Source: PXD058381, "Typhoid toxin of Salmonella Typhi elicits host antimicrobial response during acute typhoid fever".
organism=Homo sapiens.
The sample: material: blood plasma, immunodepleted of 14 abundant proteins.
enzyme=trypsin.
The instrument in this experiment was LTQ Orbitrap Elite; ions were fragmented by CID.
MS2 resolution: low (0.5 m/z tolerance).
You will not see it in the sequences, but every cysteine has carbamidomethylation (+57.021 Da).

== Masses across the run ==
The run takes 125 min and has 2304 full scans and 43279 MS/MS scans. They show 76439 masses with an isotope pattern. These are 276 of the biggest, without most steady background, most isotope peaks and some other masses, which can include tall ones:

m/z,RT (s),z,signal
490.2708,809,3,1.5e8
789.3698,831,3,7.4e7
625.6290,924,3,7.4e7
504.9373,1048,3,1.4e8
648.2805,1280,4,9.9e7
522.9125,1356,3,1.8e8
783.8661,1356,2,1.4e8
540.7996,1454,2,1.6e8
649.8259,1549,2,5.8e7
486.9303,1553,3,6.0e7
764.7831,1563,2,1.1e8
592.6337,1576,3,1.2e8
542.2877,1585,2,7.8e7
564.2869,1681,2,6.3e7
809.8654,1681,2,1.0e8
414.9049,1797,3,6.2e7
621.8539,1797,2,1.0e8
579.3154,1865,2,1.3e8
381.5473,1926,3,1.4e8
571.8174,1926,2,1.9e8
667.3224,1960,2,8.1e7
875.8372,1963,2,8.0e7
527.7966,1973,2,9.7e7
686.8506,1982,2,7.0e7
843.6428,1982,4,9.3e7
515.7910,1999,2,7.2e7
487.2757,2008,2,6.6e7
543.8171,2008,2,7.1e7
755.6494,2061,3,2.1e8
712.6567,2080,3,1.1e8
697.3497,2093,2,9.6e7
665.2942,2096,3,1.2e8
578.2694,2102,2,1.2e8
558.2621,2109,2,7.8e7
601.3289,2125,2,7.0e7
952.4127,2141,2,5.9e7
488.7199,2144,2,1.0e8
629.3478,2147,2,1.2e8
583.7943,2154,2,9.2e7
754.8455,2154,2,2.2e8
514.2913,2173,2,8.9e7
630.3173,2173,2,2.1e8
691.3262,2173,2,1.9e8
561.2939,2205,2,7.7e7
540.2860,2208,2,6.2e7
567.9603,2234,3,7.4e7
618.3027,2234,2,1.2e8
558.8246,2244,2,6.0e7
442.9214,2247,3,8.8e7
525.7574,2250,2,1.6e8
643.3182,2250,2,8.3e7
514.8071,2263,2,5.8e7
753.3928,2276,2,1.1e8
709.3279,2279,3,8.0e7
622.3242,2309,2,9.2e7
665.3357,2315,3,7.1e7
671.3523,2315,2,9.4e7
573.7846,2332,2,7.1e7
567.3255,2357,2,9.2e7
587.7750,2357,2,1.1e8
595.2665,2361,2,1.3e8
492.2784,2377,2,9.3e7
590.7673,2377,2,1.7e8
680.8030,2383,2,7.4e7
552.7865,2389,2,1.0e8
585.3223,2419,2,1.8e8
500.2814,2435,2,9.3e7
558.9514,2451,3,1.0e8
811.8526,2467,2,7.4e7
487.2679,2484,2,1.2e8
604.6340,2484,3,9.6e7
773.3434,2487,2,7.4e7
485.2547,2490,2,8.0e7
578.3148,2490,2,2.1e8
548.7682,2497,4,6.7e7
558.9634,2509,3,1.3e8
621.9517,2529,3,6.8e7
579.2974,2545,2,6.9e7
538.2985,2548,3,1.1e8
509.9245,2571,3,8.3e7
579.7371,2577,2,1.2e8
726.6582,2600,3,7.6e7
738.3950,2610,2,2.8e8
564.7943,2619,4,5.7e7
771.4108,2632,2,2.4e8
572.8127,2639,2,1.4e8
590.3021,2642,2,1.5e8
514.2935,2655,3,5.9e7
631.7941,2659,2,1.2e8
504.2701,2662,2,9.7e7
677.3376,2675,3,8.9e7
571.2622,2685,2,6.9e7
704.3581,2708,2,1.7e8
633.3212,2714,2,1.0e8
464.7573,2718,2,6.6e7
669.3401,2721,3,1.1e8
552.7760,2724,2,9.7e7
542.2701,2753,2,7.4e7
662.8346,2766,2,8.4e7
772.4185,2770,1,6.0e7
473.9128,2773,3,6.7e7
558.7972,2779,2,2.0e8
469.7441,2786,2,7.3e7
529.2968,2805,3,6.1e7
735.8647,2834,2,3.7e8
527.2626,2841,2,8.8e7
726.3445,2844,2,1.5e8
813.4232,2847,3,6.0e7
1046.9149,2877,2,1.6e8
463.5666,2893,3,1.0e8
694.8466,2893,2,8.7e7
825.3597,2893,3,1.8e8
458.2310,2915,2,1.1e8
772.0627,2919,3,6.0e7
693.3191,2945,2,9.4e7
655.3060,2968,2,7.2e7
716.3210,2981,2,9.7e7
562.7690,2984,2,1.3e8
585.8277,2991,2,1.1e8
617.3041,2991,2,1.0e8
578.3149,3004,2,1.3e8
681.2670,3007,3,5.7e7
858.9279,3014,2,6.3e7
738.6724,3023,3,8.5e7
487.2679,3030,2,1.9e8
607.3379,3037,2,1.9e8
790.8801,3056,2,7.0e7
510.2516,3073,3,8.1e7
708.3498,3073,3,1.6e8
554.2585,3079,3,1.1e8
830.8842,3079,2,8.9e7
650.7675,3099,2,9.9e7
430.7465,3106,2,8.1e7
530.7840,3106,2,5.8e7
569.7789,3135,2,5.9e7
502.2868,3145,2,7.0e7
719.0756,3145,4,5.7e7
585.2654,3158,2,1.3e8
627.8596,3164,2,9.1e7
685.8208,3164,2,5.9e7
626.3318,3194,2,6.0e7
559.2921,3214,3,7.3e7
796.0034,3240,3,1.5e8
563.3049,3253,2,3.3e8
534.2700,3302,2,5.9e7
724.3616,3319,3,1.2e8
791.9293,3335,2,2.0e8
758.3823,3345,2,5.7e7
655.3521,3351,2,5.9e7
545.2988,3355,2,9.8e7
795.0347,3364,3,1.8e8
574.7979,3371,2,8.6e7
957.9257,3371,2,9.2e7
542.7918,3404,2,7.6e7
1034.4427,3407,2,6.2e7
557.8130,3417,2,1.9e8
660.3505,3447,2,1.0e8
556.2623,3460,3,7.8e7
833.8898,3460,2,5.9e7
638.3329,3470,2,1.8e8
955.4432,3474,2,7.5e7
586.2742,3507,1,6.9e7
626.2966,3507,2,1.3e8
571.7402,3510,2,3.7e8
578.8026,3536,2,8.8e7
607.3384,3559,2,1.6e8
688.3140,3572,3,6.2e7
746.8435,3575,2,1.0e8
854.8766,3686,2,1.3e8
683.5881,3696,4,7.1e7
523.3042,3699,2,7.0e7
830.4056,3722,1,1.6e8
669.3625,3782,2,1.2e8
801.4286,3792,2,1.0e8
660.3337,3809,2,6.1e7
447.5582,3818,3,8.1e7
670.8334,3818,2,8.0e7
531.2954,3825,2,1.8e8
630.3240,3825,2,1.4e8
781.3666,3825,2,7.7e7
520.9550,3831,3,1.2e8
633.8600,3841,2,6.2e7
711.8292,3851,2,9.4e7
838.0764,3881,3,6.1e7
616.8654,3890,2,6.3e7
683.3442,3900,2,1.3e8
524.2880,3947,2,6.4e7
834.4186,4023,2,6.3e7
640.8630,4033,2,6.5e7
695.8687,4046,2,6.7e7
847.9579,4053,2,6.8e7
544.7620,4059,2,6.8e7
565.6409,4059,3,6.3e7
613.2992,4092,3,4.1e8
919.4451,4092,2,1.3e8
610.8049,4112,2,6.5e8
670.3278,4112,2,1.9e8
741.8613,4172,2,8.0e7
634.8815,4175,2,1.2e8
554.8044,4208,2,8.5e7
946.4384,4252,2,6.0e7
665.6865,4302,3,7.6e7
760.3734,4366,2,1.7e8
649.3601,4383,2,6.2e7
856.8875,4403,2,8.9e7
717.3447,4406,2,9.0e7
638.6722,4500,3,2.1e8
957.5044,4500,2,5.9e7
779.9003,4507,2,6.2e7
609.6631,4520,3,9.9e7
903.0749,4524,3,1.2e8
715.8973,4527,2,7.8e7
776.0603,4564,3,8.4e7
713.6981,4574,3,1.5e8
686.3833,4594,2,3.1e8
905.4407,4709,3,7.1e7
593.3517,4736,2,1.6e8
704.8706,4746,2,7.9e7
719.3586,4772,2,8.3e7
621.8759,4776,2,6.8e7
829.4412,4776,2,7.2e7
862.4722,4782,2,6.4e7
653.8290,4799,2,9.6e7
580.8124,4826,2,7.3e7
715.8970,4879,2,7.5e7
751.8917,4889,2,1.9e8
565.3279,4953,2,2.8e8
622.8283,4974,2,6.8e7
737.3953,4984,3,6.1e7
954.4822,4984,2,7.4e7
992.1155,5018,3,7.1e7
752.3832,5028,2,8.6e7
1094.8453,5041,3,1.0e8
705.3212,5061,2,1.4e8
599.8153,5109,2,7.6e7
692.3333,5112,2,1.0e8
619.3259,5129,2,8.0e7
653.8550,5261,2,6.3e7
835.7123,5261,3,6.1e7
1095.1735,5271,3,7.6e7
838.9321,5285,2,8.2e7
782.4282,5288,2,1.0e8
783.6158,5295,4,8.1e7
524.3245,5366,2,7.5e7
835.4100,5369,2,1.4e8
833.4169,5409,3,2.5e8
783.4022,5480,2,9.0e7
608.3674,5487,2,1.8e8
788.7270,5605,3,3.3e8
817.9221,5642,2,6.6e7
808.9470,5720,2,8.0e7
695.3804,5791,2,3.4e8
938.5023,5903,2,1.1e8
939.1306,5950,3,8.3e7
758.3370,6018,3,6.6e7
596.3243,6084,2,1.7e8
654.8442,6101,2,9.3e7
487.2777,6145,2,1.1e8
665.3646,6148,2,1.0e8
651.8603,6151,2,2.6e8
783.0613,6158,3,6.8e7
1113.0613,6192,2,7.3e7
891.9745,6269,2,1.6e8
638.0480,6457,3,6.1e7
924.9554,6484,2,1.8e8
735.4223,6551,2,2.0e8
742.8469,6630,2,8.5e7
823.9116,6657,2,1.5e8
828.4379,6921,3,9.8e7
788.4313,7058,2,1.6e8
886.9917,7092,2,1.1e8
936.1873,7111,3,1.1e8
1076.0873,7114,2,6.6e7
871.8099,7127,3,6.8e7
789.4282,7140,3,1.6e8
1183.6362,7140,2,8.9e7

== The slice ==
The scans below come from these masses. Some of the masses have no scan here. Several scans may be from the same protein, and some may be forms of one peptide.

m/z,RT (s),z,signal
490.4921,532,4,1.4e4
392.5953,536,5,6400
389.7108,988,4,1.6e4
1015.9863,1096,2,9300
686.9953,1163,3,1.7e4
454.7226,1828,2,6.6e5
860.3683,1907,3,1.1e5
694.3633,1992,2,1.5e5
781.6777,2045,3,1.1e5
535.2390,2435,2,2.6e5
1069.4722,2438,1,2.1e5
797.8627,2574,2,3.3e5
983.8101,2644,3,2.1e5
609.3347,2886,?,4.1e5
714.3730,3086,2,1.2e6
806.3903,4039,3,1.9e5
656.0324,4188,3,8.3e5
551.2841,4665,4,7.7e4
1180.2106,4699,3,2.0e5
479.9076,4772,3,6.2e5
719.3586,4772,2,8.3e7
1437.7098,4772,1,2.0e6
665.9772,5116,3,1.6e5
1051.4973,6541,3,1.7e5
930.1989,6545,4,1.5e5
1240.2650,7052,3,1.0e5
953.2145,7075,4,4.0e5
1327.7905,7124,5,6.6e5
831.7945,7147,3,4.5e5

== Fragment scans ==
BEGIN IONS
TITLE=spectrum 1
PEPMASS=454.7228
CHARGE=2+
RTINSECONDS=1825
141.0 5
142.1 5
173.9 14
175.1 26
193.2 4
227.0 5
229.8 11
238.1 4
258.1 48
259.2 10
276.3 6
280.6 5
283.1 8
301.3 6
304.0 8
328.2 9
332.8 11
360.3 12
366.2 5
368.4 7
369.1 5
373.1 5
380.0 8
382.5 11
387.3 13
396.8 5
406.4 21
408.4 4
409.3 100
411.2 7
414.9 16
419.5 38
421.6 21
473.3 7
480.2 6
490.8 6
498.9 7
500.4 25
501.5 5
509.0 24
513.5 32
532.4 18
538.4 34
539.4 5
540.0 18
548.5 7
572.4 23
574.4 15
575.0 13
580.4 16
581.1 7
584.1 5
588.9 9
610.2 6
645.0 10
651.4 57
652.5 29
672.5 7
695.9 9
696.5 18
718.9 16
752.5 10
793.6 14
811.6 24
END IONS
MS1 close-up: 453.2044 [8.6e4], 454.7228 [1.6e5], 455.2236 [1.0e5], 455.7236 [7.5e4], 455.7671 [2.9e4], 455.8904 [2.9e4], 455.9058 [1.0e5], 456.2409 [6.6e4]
Fragment matches:
m/z 175.1: y1
m/z 409.3: y3
m/z 538.4: y4
m/z 651.4: y5
m/z 811.6: y6
m/z 406.4: y6^2+
m/z 258.1: b2
m/z 500.4: b4
m/z 501.5: b4 M+1
m/z 539.4: y4 M+1
m/z 652.5: y5 M+1
Best candidate: PCLEPHR, very high
Protein: Biotinidase (BTD, P43251)

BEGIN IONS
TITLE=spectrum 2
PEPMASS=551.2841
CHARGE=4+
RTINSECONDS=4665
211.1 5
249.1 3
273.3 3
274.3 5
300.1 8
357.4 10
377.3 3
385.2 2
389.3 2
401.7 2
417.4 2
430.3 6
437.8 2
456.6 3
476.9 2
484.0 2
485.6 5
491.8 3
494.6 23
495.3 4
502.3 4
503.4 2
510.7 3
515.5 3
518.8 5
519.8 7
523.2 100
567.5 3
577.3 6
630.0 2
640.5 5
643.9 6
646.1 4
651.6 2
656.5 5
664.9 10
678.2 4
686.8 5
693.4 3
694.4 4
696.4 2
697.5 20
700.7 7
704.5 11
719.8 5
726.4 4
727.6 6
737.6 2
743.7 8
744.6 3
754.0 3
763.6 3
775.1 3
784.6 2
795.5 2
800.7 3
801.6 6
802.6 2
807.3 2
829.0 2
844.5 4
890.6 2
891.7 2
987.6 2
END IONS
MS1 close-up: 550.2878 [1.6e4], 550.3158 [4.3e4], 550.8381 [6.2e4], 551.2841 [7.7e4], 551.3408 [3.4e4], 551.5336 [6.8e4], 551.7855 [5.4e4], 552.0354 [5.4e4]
Fragment matches:
m/z 523.2: b11^2+
Best candidate: NEDSGPSGSVDLPLTSTLTALK, low
Protein: Uromodulin-like 1 (UMODL1, Q5DID0), if the peptide is right

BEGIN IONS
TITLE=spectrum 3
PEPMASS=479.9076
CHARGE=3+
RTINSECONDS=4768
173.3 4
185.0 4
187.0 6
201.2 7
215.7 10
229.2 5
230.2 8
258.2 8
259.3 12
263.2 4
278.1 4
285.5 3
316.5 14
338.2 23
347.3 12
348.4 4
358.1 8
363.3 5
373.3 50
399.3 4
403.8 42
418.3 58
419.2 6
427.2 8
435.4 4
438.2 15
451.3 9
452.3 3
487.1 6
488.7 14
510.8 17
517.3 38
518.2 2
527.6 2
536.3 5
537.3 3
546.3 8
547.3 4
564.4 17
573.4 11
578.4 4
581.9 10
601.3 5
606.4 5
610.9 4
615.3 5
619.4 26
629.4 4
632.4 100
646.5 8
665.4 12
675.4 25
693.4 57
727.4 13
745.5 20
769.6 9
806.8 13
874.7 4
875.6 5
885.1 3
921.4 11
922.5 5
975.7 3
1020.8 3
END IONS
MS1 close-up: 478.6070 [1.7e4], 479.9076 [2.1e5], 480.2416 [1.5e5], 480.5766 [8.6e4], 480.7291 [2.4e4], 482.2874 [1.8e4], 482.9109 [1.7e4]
Fragment matches:
m/z 347.3: y3
m/z 418.3: y4
m/z 517.3: y5
m/z 632.4: y6
m/z 316.5: y6^2+
m/z 745.5: y7
m/z 373.3: y7^2+
m/z 438.2: y8^2+
m/z 488.7: y9^2+
m/z 619.4: y11^2+
m/z 201.2: b2
m/z 564.4: b5
m/z 693.4: b6
m/z 403.8: b7^2+
m/z 921.4: b8
m/z 510.8: b9^2+
m/z 581.9: b11^2+
m/z 646.5: b12^2+
m/z 258.2: y2-18
m/z 615.3: y6-17
m/z 727.4: y7-18
m/z 338.2: b6-18^2+
m/z 173.3: a2
m/z 536.3: a5
m/z 259.3: y5^2+ or y2-17
m/z 419.2: y4 M+1
m/z 518.2: y5 M+1
m/z 922.5: b8 M+1
Best candidate: SLDFTELDVAAEK, very high
Protein: Angiotensinogen (AGT, P01019)

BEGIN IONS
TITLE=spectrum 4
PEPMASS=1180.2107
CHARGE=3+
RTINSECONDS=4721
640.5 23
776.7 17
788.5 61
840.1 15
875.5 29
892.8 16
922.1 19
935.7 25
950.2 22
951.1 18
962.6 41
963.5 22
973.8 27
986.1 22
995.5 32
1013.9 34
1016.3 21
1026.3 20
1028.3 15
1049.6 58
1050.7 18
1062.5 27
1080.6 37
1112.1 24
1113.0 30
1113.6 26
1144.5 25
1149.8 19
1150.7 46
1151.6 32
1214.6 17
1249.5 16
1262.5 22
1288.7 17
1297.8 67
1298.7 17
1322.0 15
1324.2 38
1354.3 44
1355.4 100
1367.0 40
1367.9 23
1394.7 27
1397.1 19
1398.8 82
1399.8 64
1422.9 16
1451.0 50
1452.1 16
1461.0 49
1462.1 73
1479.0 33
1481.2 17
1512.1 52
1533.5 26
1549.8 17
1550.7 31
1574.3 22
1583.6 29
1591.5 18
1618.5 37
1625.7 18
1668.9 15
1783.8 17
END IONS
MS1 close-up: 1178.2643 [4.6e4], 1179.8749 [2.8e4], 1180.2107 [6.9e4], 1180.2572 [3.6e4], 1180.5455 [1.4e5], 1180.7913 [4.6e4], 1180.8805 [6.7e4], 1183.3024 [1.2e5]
Fragment matches:
m/z 788.5: y7
m/z 875.5: y8
m/z 962.6: y9
m/z 1049.6: y10
m/z 1150.7: y11
m/z 1297.8: y12
m/z 1398.8: y13
m/z 1512.1: y14
m/z 1461.0: y29^2+
m/z 1591.5: y31^2+
m/z 1080.6: y32^3+
m/z 1451.0: b15
m/z 1549.8: b16
m/z 1783.8: b18
m/z 892.8: b18^2+
m/z 950.2: b19^2+
m/z 1013.9: b21^2+
m/z 1288.7: b26^2+
m/z 1618.5: b33^2+
m/z 840.1: b17-18^2+
m/z 1367.0: b28-18^2+
m/z 1112.1: b23-18^2+ or y33-18^3+
m/z 963.5: y9 M+1
m/z 1050.7: y10 M+1
m/z 1151.6: y11 M+1
m/z 1298.7: y12 M+1
m/z 1399.8: y13 M+1
m/z 1452.1: b15 M+1
Best candidate: ADIGCTPGSGKDYAGVFSDAGLTFTSSSGQQTAQR picked at isotope +1, high
Protein: Complement C3 (C3, P01024)

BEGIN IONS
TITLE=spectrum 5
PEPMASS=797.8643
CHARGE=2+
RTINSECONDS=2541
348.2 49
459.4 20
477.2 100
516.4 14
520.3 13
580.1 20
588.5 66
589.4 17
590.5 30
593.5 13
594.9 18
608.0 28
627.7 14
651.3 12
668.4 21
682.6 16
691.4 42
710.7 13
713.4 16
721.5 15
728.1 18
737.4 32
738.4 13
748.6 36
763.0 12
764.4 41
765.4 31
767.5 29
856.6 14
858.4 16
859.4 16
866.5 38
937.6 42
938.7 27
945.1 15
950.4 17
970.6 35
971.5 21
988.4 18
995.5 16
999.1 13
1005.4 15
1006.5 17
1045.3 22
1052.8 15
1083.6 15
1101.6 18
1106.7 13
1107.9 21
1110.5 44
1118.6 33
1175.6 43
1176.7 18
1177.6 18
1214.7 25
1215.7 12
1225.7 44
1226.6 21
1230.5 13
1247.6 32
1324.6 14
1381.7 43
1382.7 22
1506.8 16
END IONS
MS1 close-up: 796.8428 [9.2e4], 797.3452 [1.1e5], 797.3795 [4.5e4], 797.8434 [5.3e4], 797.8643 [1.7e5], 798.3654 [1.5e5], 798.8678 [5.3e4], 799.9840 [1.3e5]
Fragment matches:
m/z 348.2: y3
m/z 477.2: y4
m/z 590.5: y5
m/z 737.4: y6
m/z 866.5: y7
m/z 995.5: y8
m/z 1110.5: y9
m/z 1225.7: y10
m/z 1381.7: y11
m/z 691.4: y11^2+
m/z 748.6: y12^2+
m/z 858.4: b7
m/z 1005.4: b8
m/z 1118.6: b9
m/z 1247.6: b10
m/z 988.4: b8-17
m/z 1101.6: b9-17
m/z 1230.5: b10-17
m/z 738.4: y6 M+1
m/z 1226.6: y10 M+1
m/z 1382.7: y11 M+1
Best candidate: VNK[Formyl]DDEEFIESNK, high
Protein: Ceruloplasmin (CP, P00450)

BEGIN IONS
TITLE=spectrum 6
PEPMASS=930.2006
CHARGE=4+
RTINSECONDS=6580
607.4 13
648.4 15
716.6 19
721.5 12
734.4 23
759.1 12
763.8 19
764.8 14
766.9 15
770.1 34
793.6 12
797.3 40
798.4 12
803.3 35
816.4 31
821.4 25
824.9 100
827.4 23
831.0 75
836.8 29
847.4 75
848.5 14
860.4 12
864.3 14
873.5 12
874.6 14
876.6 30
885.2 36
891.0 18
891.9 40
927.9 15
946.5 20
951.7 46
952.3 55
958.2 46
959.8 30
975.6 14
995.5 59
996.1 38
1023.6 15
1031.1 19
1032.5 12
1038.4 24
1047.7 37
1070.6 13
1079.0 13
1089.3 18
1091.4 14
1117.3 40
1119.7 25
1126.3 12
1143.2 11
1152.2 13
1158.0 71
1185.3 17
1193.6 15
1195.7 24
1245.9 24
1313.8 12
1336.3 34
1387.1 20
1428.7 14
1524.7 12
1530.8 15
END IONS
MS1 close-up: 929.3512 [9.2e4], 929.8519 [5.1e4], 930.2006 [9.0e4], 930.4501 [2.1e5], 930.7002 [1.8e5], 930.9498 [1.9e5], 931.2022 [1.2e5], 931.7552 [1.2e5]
Fragment matches:
m/z 734.4: y6
m/z 847.4: y7
m/z 946.5: y8
m/z 1047.7: y9
m/z 1152.2: y20^2+
m/z 1117.3: y28^3+
m/z 1530.8: b13
m/z 891.0: b15^2+
m/z 959.8: b16^2+
m/z 1023.6: b18^2+
m/z 1089.3: b19^2+
m/z 803.3: b21^3+
m/z 1336.3: b23^2+
m/z 1387.1: b24^2+
m/z 958.2: b25^3+
m/z 1038.4: b27^3+
m/z 1158.0: b30^3+
m/z 1524.7: y13-17
m/z 836.8: y14^2+ or b22^3+
m/z 995.5: b17^2+ or b26^3+
m/z 1193.6: y10-17 or y21-18^2+
m/z 848.5: y7 M+1
Best candidate: TPGIWLLHCHVTDHIHAGMETTYTVLQNEDTK, very high
Protein: Ceruloplasmin (CP, P00450)

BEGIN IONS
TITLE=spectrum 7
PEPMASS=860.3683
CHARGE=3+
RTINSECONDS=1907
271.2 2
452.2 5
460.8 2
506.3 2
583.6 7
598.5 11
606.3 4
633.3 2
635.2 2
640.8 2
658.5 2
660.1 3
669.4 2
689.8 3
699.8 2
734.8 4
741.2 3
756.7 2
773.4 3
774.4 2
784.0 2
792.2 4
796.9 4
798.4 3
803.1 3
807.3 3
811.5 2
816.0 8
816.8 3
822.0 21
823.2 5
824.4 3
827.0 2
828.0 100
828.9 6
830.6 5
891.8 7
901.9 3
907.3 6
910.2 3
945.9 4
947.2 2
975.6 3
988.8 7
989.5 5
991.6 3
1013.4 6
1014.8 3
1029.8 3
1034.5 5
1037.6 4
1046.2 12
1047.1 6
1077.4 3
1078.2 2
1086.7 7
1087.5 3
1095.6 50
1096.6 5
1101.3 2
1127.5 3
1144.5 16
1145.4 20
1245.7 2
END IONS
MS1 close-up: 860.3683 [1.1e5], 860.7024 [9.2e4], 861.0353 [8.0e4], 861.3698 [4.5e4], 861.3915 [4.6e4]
Fragment matches:
m/z 1034.5: y8
m/z 689.8: y11^2+
m/z 784.0: y13^2+
m/z 1037.6: y17^2+
m/z 506.3: b4
m/z 669.4: b5
m/z 798.4: b6
m/z 1013.4: b8
m/z 830.6: b14^2+
m/z 452.2: y3-18
m/z 1145.4: y9-17
m/z 640.8: y11-98^2+
m/z 734.8: y13-98^2+
m/z 1046.2: y18-98^2+
m/z 1144.5: y19^2+ or y9-18
m/z 828.0: precursor-98^3+
Best candidate: YKVDYESQSTDTQNFSSES[Phospho]KR, low; else YKVDYESQSTDTQNFS[Phospho]SESKR, very low; else YKVDYESQSTDTQNFSS[Phospho]ESKR, very low
Protein: Insulin-like growth factor-binding protein 3 (IGFBP3, P17936)

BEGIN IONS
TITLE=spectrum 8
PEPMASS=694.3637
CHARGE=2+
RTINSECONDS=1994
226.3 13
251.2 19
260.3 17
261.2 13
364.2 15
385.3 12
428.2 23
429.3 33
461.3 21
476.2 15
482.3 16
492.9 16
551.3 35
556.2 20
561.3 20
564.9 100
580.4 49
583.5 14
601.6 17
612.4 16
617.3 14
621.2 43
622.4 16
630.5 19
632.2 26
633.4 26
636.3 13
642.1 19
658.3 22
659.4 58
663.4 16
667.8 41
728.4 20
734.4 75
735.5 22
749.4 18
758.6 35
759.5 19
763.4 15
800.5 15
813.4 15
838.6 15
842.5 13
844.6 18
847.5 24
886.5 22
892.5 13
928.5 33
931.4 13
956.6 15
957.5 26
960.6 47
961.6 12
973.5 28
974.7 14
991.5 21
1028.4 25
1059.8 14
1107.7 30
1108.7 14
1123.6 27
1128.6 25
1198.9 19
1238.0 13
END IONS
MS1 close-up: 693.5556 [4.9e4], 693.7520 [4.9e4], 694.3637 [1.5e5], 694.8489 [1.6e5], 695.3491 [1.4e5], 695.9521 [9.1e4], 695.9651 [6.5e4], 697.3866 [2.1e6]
Fragment matches:
m/z 260.3: y2
m/z 659.4: y5
m/z 758.6: y6
m/z 886.5: y7
m/z 580.4: y10^2+
m/z 892.5: b8
m/z 991.5: b9
m/z 1128.6: b10
m/z 564.9: b10^2+
m/z 612.4: b6-18
m/z 973.5: b9-18
m/z 759.5: y6 M+1
Best candidate: [Formyl]-AETGDKVYVHLK, moderate
Protein: Ceruloplasmin (CP, P00450), if the peptide is right

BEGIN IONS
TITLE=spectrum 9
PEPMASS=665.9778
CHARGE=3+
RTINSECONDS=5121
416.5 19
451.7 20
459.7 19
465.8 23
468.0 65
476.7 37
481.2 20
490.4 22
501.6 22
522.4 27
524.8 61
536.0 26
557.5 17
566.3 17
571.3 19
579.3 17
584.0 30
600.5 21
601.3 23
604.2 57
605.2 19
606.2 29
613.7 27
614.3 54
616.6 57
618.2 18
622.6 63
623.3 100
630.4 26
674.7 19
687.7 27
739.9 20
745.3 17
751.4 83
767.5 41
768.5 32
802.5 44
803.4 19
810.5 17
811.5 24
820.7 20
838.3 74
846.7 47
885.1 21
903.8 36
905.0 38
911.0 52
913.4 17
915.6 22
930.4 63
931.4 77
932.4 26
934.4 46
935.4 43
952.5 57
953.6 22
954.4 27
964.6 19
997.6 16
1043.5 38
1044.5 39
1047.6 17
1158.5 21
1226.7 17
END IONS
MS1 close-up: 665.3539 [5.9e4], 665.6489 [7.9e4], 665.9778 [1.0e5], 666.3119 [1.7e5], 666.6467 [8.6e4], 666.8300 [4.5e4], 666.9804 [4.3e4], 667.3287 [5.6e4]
Fragment matches:
m/z 490.4: y3
m/z 604.2: y4
m/z 751.4: y5
m/z 838.3: y6
m/z 952.5: y7
m/z 931.4: b8
m/z 1044.5: b9
m/z 1158.5: b10
m/z 623.3: b11^2+
m/z 913.4: b8-18
m/z 605.2: y4 M+1
m/z 932.4: b8 M+1
m/z 953.6: y7 M+1
Best candidate: LPQQAN[Deamidated]DYLNSFNWER, low; else LPQQ[Deamidated]ANDYLNSFNWER, very low; else LPQ[Deamidated]QANDYLNSFNWER, very low
Protein: Apolipoprotein B-100 (APOB, P04114)

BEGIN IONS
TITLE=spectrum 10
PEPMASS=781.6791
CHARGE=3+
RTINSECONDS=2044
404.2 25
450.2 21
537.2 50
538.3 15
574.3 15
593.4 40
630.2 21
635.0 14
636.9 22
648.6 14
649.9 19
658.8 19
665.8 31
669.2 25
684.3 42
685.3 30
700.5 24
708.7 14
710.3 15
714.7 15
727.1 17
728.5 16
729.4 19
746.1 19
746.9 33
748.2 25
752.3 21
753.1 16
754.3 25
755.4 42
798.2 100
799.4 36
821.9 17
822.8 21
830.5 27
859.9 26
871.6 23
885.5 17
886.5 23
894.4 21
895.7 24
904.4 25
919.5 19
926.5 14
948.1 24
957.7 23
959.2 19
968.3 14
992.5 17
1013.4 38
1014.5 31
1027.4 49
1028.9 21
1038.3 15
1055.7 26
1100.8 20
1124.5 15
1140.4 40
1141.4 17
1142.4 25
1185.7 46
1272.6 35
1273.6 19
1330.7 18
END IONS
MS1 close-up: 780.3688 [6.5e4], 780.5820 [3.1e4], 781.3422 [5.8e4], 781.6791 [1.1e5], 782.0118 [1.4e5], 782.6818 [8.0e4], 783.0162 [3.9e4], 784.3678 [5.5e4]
Fragment matches:
m/z 450.2: y4
m/z 537.2: y5
m/z 684.3: y6
m/z 1027.4: y9
m/z 1142.4: y10
m/z 665.8: y12^2+
m/z 919.5: y16^2+
m/z 669.2: b5
m/z 1013.4: b8
m/z 658.8: b11^2+
m/z 830.5: b14^2+
m/z 1055.7: b18^2+
m/z 649.9: b11-18^2+
m/z 798.2: y7 or b6
m/z 538.3: y5 M+1
m/z 1014.5: b8 M+1
Best candidate: YKVDYESQSTDTQNFSSESK, very high
Protein: Insulin-like growth factor-binding protein 3 (IGFBP3, P17936)

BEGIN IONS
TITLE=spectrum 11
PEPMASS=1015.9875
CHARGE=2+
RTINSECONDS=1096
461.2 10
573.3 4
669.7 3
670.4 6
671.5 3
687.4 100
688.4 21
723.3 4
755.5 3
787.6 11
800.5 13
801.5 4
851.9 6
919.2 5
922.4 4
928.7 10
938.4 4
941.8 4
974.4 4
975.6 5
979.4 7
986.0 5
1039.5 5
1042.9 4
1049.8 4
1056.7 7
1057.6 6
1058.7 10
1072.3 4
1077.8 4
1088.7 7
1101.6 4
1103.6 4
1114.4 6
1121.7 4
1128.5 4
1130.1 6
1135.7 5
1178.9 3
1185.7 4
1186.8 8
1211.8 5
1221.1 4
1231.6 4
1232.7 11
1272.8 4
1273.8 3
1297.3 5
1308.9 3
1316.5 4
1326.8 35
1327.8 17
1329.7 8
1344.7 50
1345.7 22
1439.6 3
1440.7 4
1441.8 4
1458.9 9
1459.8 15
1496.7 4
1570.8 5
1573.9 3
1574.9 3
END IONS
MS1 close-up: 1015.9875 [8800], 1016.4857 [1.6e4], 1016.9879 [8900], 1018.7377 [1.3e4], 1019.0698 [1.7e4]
Fragment matches:
m/z 461.2: y4
m/z 687.4: y6
m/z 800.5: y7
m/z 928.7: y8
m/z 1056.7: y9
m/z 1185.7: y10
m/z 1272.8: y11
m/z 1329.7: y12
m/z 1458.9: y13
m/z 1573.9: y14
m/z 787.6: y14^2+
m/z 975.6: b9
m/z 1103.6: b10
m/z 1231.6: b11
m/z 1344.7: b12
m/z 1570.8: b14
m/z 670.4: y6-17
m/z 1326.8: b12-18
m/z 671.5: y6-17 M+1
m/z 688.4: y6 M+1
m/z 801.5: y7 M+1
m/z 1273.8: y11 M+1
m/z 1345.7: b12 M+1
m/z 1574.9: y14 M+1
Best candidate: [Formyl]-KATEDEGSEQKIPEATNR, high
Protein: Antithrombin-III (SERPINC1, P01008)

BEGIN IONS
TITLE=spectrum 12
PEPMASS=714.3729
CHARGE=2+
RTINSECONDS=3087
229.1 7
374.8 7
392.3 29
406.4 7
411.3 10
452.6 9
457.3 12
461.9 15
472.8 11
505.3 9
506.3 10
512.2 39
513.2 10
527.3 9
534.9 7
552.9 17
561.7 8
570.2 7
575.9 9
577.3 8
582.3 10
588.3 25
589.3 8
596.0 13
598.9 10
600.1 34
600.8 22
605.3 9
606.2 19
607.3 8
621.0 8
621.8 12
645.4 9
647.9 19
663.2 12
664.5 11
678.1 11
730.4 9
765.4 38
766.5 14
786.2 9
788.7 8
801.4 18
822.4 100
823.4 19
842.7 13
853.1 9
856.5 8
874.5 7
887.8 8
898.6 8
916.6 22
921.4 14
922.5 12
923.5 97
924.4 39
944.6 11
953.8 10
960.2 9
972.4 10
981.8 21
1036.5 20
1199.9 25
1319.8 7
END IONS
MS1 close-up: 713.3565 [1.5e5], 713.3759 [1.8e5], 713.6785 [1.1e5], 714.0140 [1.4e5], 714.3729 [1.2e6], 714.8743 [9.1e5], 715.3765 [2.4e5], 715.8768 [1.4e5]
Fragment matches:
m/z 411.3: y3
m/z 512.2: y4
m/z 765.4: y7
m/z 822.4: y8
m/z 923.5: y9
m/z 1036.5: y10
m/z 600.1: y11^2+
m/z 229.1: b2
m/z 392.3: b3
m/z 505.3: b4
m/z 606.2: b5
m/z 663.2: b6
m/z 916.6: b9
m/z 588.3: b5-18
m/z 645.4: b6-18
m/z 898.6: b9-18
m/z 513.2: y4 M+1
m/z 589.3: b5-18 M+1
m/z 607.3: b5 M+1
m/z 766.5: y7 M+1
m/z 823.4: y8 M+1
m/z 924.4: y9 M+1
Best candidate: VEYITGPGVTTYK, very high
Protein: Mannan-binding lectin serine protease 2 (MASP2, O00187)

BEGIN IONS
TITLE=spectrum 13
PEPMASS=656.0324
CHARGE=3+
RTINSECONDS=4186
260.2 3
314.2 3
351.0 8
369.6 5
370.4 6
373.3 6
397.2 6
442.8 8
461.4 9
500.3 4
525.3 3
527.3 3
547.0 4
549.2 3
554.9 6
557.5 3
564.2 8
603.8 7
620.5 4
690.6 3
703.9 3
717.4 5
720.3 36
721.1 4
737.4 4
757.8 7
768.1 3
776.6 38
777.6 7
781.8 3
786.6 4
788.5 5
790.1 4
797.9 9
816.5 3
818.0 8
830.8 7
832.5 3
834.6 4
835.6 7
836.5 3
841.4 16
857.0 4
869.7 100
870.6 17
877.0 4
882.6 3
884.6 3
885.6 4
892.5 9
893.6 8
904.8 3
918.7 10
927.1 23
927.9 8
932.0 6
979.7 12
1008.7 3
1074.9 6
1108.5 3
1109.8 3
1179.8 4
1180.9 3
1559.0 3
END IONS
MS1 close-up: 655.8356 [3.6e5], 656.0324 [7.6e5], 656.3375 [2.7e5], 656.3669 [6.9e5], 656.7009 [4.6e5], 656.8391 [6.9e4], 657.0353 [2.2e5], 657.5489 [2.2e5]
Fragment matches:
m/z 260.2: y2
m/z 884.6: y8
m/z 442.8: y8^2+
m/z 620.5: y11^2+
m/z 720.3: y13^2+
m/z 776.6: y14^2+
m/z 841.4: y15^2+
m/z 869.7: y16^2+
m/z 927.1: y17^2+
m/z 527.3: b5
m/z 1179.8: b11
m/z 314.2: y3-17
m/z 979.7: y9-18
m/z 397.2: b4-17
m/z 1180.9: b11 M+1
Best candidate: LNGEIQ[Deamidated]ALELPQKAEALK, low; else LNGEIQALELPQ[Deamidated]KAEALK, very low; else LN[Deamidated]GEIQALELPQKAEALK, very low
Protein: Apolipoprotein B-100 (APOB, P04114), if the peptide is right

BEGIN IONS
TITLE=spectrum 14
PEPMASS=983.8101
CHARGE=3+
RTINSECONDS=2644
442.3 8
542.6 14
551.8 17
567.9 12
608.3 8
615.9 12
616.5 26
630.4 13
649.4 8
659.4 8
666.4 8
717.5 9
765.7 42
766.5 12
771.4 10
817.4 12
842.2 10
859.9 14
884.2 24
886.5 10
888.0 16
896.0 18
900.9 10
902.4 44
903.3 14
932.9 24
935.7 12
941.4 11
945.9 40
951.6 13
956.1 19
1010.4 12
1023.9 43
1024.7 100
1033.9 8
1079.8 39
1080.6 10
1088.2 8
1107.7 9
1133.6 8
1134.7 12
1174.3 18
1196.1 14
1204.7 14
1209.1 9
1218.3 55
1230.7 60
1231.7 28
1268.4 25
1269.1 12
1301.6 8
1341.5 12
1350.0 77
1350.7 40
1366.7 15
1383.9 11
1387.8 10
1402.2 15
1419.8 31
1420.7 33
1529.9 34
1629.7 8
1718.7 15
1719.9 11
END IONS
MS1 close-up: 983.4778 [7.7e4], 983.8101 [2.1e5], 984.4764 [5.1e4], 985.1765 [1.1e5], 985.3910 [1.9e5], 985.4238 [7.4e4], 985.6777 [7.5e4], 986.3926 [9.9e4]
Fragment matches:
m/z 542.6: y5
m/z 1134.7: y11
m/z 567.9: y11^2+
m/z 616.5: y12^2+
m/z 717.5: y14^2+
m/z 765.7: y15^2+
m/z 896.0: y17^2+
m/z 1024.7: y19^2+
m/z 1218.3: y23^2+
m/z 1350.0: y25^2+
m/z 902.4: b8
m/z 1419.8: b12
m/z 1718.7: b15
m/z 859.9: b15^2+
m/z 1204.7: b22^2+
m/z 1366.7: b25^2+
m/z 1402.2: b26^2+
m/z 1079.8: y20-18^2+
m/z 1209.1: y23-18^2+
m/z 1629.7: b14-18
m/z 1033.9: b19-18^2+
m/z 903.3: b8 M+1
m/z 1420.7: b12 M+1
m/z 1719.9: b15 M+1
Best candidate: IHYTSTAQPCPYPMAPPN[Deamidated]GHVSPVQAK, low; else IHYTSTAQPCPYPMAPPNGHVSPVQAK picked at isotope +1, very low
Protein: Mannan-binding lectin serine protease 2 (MASP2, O00187), if the peptide is right

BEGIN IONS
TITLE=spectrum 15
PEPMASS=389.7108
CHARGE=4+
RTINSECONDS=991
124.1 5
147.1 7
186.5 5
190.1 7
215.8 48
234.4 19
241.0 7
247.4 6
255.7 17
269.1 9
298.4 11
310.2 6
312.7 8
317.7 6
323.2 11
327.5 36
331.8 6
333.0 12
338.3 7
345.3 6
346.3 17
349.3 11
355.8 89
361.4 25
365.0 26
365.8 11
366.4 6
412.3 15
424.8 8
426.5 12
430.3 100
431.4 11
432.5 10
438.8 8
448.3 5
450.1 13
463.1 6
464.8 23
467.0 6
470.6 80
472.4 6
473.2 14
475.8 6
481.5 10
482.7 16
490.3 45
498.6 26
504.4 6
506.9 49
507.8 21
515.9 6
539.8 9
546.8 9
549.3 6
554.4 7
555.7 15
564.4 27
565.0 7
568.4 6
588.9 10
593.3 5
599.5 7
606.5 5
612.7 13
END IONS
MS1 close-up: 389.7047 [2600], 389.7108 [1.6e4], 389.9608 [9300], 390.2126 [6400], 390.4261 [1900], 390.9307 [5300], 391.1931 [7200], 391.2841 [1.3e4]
Fragment matches:
m/z 147.1: y1
m/z 430.3: y4
m/z 215.8: y4^2+
m/z 365.0: b6^2+
m/z 450.1: b8^2+
m/z 506.9: b9^2+
m/z 612.7: b11^2+
m/z 412.3: y4-18 or b7-18^2+
m/z 470.6: y13^3+ or b13^3+
m/z 431.4: y4 M+1
Best candidate: FSHVEKLGNNPVSK, high
Protein: Apolipoprotein B-100 (APOB, P04114)

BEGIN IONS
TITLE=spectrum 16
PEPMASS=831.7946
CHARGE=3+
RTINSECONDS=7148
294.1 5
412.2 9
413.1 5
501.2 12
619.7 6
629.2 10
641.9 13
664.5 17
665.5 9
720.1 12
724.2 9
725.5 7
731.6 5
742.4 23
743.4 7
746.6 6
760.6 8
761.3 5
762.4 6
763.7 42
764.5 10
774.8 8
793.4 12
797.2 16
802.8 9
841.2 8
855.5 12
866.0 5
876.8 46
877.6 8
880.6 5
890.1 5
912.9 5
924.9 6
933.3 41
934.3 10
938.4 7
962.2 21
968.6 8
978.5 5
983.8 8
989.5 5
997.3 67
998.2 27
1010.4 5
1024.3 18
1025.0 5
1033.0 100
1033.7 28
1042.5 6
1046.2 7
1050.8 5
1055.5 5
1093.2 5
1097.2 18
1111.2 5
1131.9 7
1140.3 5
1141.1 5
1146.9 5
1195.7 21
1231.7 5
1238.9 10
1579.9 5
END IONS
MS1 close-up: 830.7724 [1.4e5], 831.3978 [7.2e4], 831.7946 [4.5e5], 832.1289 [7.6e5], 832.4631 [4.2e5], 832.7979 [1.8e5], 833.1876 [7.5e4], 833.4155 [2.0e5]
Fragment matches:
m/z 664.5: y6
m/z 1238.9: y12
m/z 720.1: y14^2+
m/z 763.7: y15^2+
m/z 876.8: y17^2+
m/z 933.3: y18^2+
m/z 997.3: y19^2+
m/z 1033.0: y20^2+
m/z 1140.3: y22^2+
m/z 501.2: b5
m/z 629.2: b6
m/z 742.4: b7
m/z 855.5: b8
m/z 968.6: b9
m/z 1055.5: b10
m/z 412.2: b4-18
m/z 983.8: b20-18^2+ or y9
m/z 665.5: y6 M+1
m/z 743.4: b7 M+1
Best candidate: [Formyl]-ADSQAQLLLSTVVGVFTAPGLHLK, very low
Protein: Angiotensinogen (AGT, P01019), if the peptide is right

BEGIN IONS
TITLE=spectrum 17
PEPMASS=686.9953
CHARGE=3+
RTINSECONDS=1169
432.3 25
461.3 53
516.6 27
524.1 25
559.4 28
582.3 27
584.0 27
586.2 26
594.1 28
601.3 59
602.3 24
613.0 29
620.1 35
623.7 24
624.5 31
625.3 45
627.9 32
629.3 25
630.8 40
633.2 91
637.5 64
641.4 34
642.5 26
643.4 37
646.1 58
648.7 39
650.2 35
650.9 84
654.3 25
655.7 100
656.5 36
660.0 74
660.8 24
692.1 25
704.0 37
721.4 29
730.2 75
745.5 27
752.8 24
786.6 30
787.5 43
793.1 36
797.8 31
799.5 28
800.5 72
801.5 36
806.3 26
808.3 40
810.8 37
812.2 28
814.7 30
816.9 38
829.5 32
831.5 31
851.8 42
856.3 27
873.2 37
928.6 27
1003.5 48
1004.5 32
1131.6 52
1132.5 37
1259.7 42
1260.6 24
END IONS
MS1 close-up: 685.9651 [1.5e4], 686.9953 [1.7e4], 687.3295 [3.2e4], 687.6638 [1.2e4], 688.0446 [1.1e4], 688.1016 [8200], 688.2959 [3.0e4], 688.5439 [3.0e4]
Fragment matches:
m/z 800.5: y9
m/z 928.6: y11
m/z 650.2: y16^2+
m/z 1003.5: b14
m/z 1131.6: b15
m/z 629.3: b8-18
m/z 801.5: y9 M+1
m/z 1004.5: b14 M+1
m/z 1132.5: b15 M+1
Best candidate: M[Oxidation]AGSGGLGGGAGGGQGAGAGQGAALR, low
Protein: Heparan sulfate glucosamine 3-O-sulfotransferase 6 (HS3ST6, Q96QI5), if the peptide is right

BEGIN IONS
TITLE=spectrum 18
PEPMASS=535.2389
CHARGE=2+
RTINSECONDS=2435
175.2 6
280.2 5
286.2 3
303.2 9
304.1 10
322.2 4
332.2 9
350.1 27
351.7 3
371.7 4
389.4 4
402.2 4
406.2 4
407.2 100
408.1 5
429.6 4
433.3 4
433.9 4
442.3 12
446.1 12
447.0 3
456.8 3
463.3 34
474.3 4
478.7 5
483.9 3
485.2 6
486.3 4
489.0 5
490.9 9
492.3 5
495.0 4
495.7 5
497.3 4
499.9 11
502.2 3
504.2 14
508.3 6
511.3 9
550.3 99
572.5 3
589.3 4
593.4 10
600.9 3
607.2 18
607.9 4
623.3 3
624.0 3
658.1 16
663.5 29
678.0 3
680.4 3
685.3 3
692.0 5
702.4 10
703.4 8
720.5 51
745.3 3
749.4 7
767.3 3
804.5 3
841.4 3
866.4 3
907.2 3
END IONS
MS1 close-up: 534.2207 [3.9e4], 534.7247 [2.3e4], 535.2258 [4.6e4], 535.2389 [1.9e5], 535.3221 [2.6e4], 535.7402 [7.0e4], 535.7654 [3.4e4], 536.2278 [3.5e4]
Fragment matches:
m/z 175.2: y1
m/z 303.2: y2
m/z 463.3: y3
m/z 550.3: y4
m/z 663.5: y5
m/z 720.5: y6
m/z 442.3: y7^2+
m/z 350.1: b3
m/z 407.2: b4
m/z 607.2: b6
m/z 767.3: b7
m/z 286.2: y2-17
m/z 446.1: y3-17
m/z 702.4: y6-18
m/z 866.4: y7-17
m/z 502.2: b5-18
m/z 589.3: b6-18
m/z 749.4: b7-18
m/z 322.2: a3
m/z 332.2: b3-18 or y5^2+
m/z 408.1: b4 M+1
m/z 447.0: y3-17 M+1
Best candidate: [Formyl]-GTYGLSCQR, high
Protein: Apolipoprotein B-100 (APOB, P04114)

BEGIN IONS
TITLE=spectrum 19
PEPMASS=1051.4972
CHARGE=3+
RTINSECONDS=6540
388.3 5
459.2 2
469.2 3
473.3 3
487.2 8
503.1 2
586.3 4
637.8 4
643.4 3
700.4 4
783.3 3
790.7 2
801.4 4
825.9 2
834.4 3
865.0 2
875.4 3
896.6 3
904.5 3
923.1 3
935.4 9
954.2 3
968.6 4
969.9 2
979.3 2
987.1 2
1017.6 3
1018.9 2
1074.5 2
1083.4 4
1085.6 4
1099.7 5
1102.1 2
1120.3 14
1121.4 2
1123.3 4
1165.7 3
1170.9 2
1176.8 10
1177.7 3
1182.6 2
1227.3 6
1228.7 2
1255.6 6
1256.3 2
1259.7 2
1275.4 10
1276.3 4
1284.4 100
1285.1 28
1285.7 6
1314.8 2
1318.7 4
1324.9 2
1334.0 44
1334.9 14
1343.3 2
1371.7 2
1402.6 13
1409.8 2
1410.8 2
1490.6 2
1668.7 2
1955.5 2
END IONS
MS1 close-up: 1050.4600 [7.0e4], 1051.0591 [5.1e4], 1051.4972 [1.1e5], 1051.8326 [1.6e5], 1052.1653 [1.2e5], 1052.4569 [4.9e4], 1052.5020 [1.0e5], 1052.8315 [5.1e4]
Fragment matches:
m/z 388.3: y3
m/z 637.8: y12^2+
m/z 954.2: y17^2+
m/z 1120.3: y20^2+
m/z 1176.8: y21^2+
m/z 1227.3: y22^2+
m/z 1255.6: y23^2+
m/z 1284.4: y24^2+
m/z 1334.0: y25^2+
m/z 935.4: y26^3+
m/z 487.2: b4
m/z 586.3: b5
m/z 643.4: b6
m/z 700.4: b7
m/z 801.4: b8
m/z 1099.7: b11
m/z 1409.8: b13
m/z 1275.4: y24-18^2+
m/z 469.2: b4-18
m/z 783.3: b8-18
m/z 896.6: b9-18
m/z 1228.7: b12-18
m/z 459.2: a4
m/z 1402.6: y26^2+ or b27-18^2+
m/z 1410.8: b13 M+1
Best candidate: [Formyl]-FSSHVGGTLGQFYQEVLWGSPAASDDGRR, high
Protein: Inter-alpha-trypsin inhibitor heavy chain H4 (ITIH4, Q14624)

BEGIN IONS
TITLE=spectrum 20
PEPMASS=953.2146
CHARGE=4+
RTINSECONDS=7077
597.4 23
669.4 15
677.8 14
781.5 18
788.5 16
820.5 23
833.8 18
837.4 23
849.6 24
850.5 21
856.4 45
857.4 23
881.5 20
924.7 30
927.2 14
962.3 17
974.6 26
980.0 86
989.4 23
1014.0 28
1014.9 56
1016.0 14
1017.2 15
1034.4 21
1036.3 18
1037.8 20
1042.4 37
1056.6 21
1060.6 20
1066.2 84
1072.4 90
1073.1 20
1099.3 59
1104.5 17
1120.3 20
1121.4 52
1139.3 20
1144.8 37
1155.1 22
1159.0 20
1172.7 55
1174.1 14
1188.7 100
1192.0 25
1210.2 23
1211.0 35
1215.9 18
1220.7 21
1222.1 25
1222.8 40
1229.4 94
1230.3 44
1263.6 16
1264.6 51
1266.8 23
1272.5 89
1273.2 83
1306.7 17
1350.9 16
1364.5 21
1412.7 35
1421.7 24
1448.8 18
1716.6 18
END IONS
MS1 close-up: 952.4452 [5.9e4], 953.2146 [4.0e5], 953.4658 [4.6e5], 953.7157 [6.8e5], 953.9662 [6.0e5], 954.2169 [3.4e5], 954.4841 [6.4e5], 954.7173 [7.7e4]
Fragment matches:
m/z 597.4: y5
m/z 856.4: y8
m/z 1056.6: y10
m/z 1266.8: y12
m/z 1036.3: y19^2+
m/z 1042.4: b18^2+
m/z 1099.3: b19^2+
m/z 1172.7: b20^2+
m/z 1229.4: b21^2+
m/z 1272.5: b22^2+
m/z 1014.9: b27^3+
m/z 1716.6: b31^2+
m/z 1144.8: b31^3+
m/z 1448.8: y14-18
m/z 1263.6: b22-18^2+
m/z 857.4: y8 M+1
Best candidate: FATTFYQHLADSKNDNDN[Deamidated]IFLSPLSISTAFAMTK, very low; else FATTFYQHLADSKNDN[Deamidated]DNIFLSPLSISTAFAMTK, very low; else FATTFYQHLADSKN[Deamidated]DNDNIFLSPLSISTAFAMTK, very low; else FATTFYQ[Deamidated]HLADSKNDNDNIFLSPLSISTAFAMTK, very low
Protein: Antithrombin-III (SERPINC1, P01008)

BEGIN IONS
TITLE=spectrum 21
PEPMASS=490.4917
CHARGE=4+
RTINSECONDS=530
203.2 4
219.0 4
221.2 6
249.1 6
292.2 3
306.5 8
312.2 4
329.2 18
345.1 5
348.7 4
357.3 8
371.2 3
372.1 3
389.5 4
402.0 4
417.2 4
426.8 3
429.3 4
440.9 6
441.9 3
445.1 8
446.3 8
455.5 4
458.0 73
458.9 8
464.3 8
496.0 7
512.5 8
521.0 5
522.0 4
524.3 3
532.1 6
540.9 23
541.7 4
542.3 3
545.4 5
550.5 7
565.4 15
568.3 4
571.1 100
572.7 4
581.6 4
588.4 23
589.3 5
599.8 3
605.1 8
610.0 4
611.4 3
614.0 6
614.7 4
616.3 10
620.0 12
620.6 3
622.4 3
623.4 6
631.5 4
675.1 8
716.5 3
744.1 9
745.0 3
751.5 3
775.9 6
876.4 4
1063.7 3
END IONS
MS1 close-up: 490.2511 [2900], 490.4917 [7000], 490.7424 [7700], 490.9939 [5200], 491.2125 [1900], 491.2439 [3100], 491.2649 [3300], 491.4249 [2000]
Fragment matches:
m/z 611.4: y5
m/z 540.9: y10^2+
m/z 605.1: y11^2+
m/z 458.0: y12^3+
m/z 744.1: y13^2+
m/z 571.1: y15^3+
m/z 620.0: y16^3+
m/z 249.1: b2
m/z 588.4: b5
m/z 221.2: a2
m/z 445.1: a4
m/z 565.4: y15-17^3+ or y15-18^3+
m/z 589.3: b5 M+1
Best candidate: TFSHDYKGSTSHHLVSR, very high
Protein: Apolipoprotein B-100 (APOB, P04114)

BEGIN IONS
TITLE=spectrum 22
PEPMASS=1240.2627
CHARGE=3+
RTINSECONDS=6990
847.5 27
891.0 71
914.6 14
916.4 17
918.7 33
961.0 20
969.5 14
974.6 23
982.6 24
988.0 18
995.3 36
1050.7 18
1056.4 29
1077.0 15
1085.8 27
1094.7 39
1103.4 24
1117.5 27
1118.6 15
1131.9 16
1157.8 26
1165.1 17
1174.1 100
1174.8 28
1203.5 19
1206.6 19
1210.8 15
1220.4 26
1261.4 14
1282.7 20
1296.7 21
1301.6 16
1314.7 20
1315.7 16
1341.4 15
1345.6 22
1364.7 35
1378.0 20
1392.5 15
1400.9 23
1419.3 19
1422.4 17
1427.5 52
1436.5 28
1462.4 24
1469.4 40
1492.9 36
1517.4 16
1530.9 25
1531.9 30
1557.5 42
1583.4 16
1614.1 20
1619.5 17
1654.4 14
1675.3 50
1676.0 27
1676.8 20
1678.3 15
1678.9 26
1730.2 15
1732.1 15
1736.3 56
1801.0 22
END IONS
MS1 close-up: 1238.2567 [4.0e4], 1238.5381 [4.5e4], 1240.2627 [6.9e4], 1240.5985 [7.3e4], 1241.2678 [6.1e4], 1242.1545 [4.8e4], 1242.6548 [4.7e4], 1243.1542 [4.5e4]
Fragment matches:
m/z 847.5: y7
m/z 1210.8: y10
m/z 1801.0: y16
m/z 969.5: y17^2+
m/z 1094.7: y19^2+
m/z 1400.9: y24^2+
m/z 1469.4: y25^2+
m/z 1675.3: y28^2+
m/z 1117.5: y28^3+
m/z 1732.1: y29^2+
m/z 1174.1: y30^3+
m/z 1206.6: y31^3+
m/z 918.7: b8
m/z 1314.7: b11
m/z 1530.9: b13
m/z 891.0: b15^2+
m/z 995.3: b17^2+
m/z 1436.5: b25^2+
m/z 1492.9: b26^2+
m/z 1614.1: b28^2+
m/z 1678.3: b29^2+
m/z 1378.0: b24-18^2+
m/z 1427.5: b25-18^2+
m/z 1315.7: b11 M+1
m/z 1531.9: b13 M+1
Best candidate: TPGIWLLHCHVTDHIHAGMETTYTVLQNEDTK picked at isotope +1, moderate
Protein: Ceruloplasmin (CP, P00450), if the peptide is right

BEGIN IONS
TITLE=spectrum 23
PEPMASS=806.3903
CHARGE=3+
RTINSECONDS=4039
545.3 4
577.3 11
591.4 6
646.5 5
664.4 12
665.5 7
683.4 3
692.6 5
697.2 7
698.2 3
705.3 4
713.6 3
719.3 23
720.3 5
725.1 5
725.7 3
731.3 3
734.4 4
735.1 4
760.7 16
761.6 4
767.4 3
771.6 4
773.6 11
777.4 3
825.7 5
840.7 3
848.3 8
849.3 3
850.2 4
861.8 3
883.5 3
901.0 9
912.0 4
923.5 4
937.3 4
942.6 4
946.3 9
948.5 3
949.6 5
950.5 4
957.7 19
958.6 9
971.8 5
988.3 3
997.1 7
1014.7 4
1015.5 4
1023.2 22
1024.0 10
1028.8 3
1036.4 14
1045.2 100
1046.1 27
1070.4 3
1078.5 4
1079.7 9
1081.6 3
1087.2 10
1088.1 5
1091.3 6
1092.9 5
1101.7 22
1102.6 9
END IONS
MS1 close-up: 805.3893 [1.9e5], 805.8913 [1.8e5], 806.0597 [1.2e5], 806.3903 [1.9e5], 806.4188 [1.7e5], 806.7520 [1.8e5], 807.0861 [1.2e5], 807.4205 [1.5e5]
Fragment matches:
m/z 767.4: y7
m/z 577.3: y11^2+
m/z 719.3: y13^2+
m/z 901.0: y16^2+
m/z 1079.7: b20^2+
Best candidate: SGVQMNTN[Deamidated]FFHESGLEAHVALK, low; else SGVQMN[Deamidated]TNFFHESGLEAHVALK, very low
Protein: Apolipoprotein B-100 (APOB, P04114), if the peptide is right

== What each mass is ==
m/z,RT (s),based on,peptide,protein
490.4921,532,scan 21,TFSHDYKGSTSHHLVSR,APOB
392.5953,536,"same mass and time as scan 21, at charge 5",TFSHDYKGSTSHHLVSR,APOB
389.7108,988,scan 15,FSHVEKLGNNPVSK,APOB
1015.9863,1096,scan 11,[Formyl]-KATEDEGSEQKIPEATNR,SERPINC1
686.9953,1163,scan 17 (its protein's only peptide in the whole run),M[Oxidation]AGSGGLGGGAGGGQGAGAGQGAALR (only a guess),"HS3ST6, if the peptide is right (rests on one peptide)"
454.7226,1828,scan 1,PCLEPHR,BTD
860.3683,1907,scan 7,YKVDYESQSTDTQNFSSES[Phospho]KR (site uncertain),IGFBP3
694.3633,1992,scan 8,[Formyl]-AETGDKVYVHLK (uncertain),"CP, if the peptide is right"
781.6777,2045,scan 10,YKVDYESQSTDTQNFSSESK,IGFBP3
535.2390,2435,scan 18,[Formyl]-GTYGLSCQR,APOB
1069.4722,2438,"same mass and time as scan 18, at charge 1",[Formyl]-GTYGLSCQR,APOB
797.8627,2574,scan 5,VNK[Formyl]DDEEFIESNK,CP
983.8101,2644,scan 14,IHYTSTAQPCPYPMAPPN[Deamidated]GHVSPVQAK (only a guess),"MASP2, if the peptide is right"
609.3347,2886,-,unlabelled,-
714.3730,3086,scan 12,VEYITGPGVTTYK,MASP2
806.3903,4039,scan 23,SGVQMNTN[Deamidated]FFHESGLEAHVALK (uncertain),"APOB, if the peptide is right"
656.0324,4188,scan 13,LNGEIQ[Deamidated]ALELPQKAEALK (only a guess),"APOB, if the peptide is right"
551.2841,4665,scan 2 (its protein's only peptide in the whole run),NEDSGPSGSVDLPLTSTLTALK (uncertain),"UMODL1, if the peptide is right (rests on one peptide)"
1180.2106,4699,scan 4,ADIGCTPGSGKDYAGVFSDAGLTFTSSSGQQTAQR picked at isotope +1,C3
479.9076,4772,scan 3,SLDFTELDVAAEK,AGT
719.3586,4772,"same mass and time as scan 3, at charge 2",SLDFTELDVAAEK,AGT
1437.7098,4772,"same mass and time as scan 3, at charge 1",SLDFTELDVAAEK,AGT
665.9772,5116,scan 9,LPQQAN[Deamidated]DYLNSFNWER (site uncertain),APOB
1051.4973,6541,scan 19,[Formyl]-FSSHVGGTLGQFYQEVLWGSPAASDDGRR,ITIH4
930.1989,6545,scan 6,TPGIWLLHCHVTDHIHAGMETTYTVLQNEDTK,CP
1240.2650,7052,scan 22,TPGIWLLHCHVTDHIHAGMETTYTVLQNEDTK picked at isotope +1 (uncertain),"CP, if the peptide is right"
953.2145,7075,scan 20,FATTFYQHLADSKNDNDN[Deamidated]IFLSPLSISTAFAMTK (site uncertain),SERPINC1
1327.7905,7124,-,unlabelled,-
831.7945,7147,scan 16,[Formyl]-ADSQAQLLLSTVVGVFTAPGLHLK (only a guess),"AGT, if the peptide is right"

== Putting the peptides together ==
- Scans 5 and 6: 2 peptides of Ceruloplasmin (CP, P00450). These scans cover residues 945-957 and 1032-1063 of its 1065 residues. Scans 8 and 22 may belong here too.
- Scans 7 and 10: 2 peptides of Insulin-like growth factor-binding protein 3 (IGFBP3, P17936). These scans cover residues 186-206 of its 291 residues.
- Scans 9, 15, 18 and 21: 4 peptides of Apolipoprotein B-100 (APOB, P04114). These scans cover residues 1437-1450, 1499-1507, 1941-1957 and 2118-2133 of its 4563 residues. Scans 13 and 23 may belong here too.
- Scans 11 and 20: 2 peptides of Antithrombin-III (SERPINC1, P01008). These scans cover residues 61-78 and 90-123 of its 464 residues.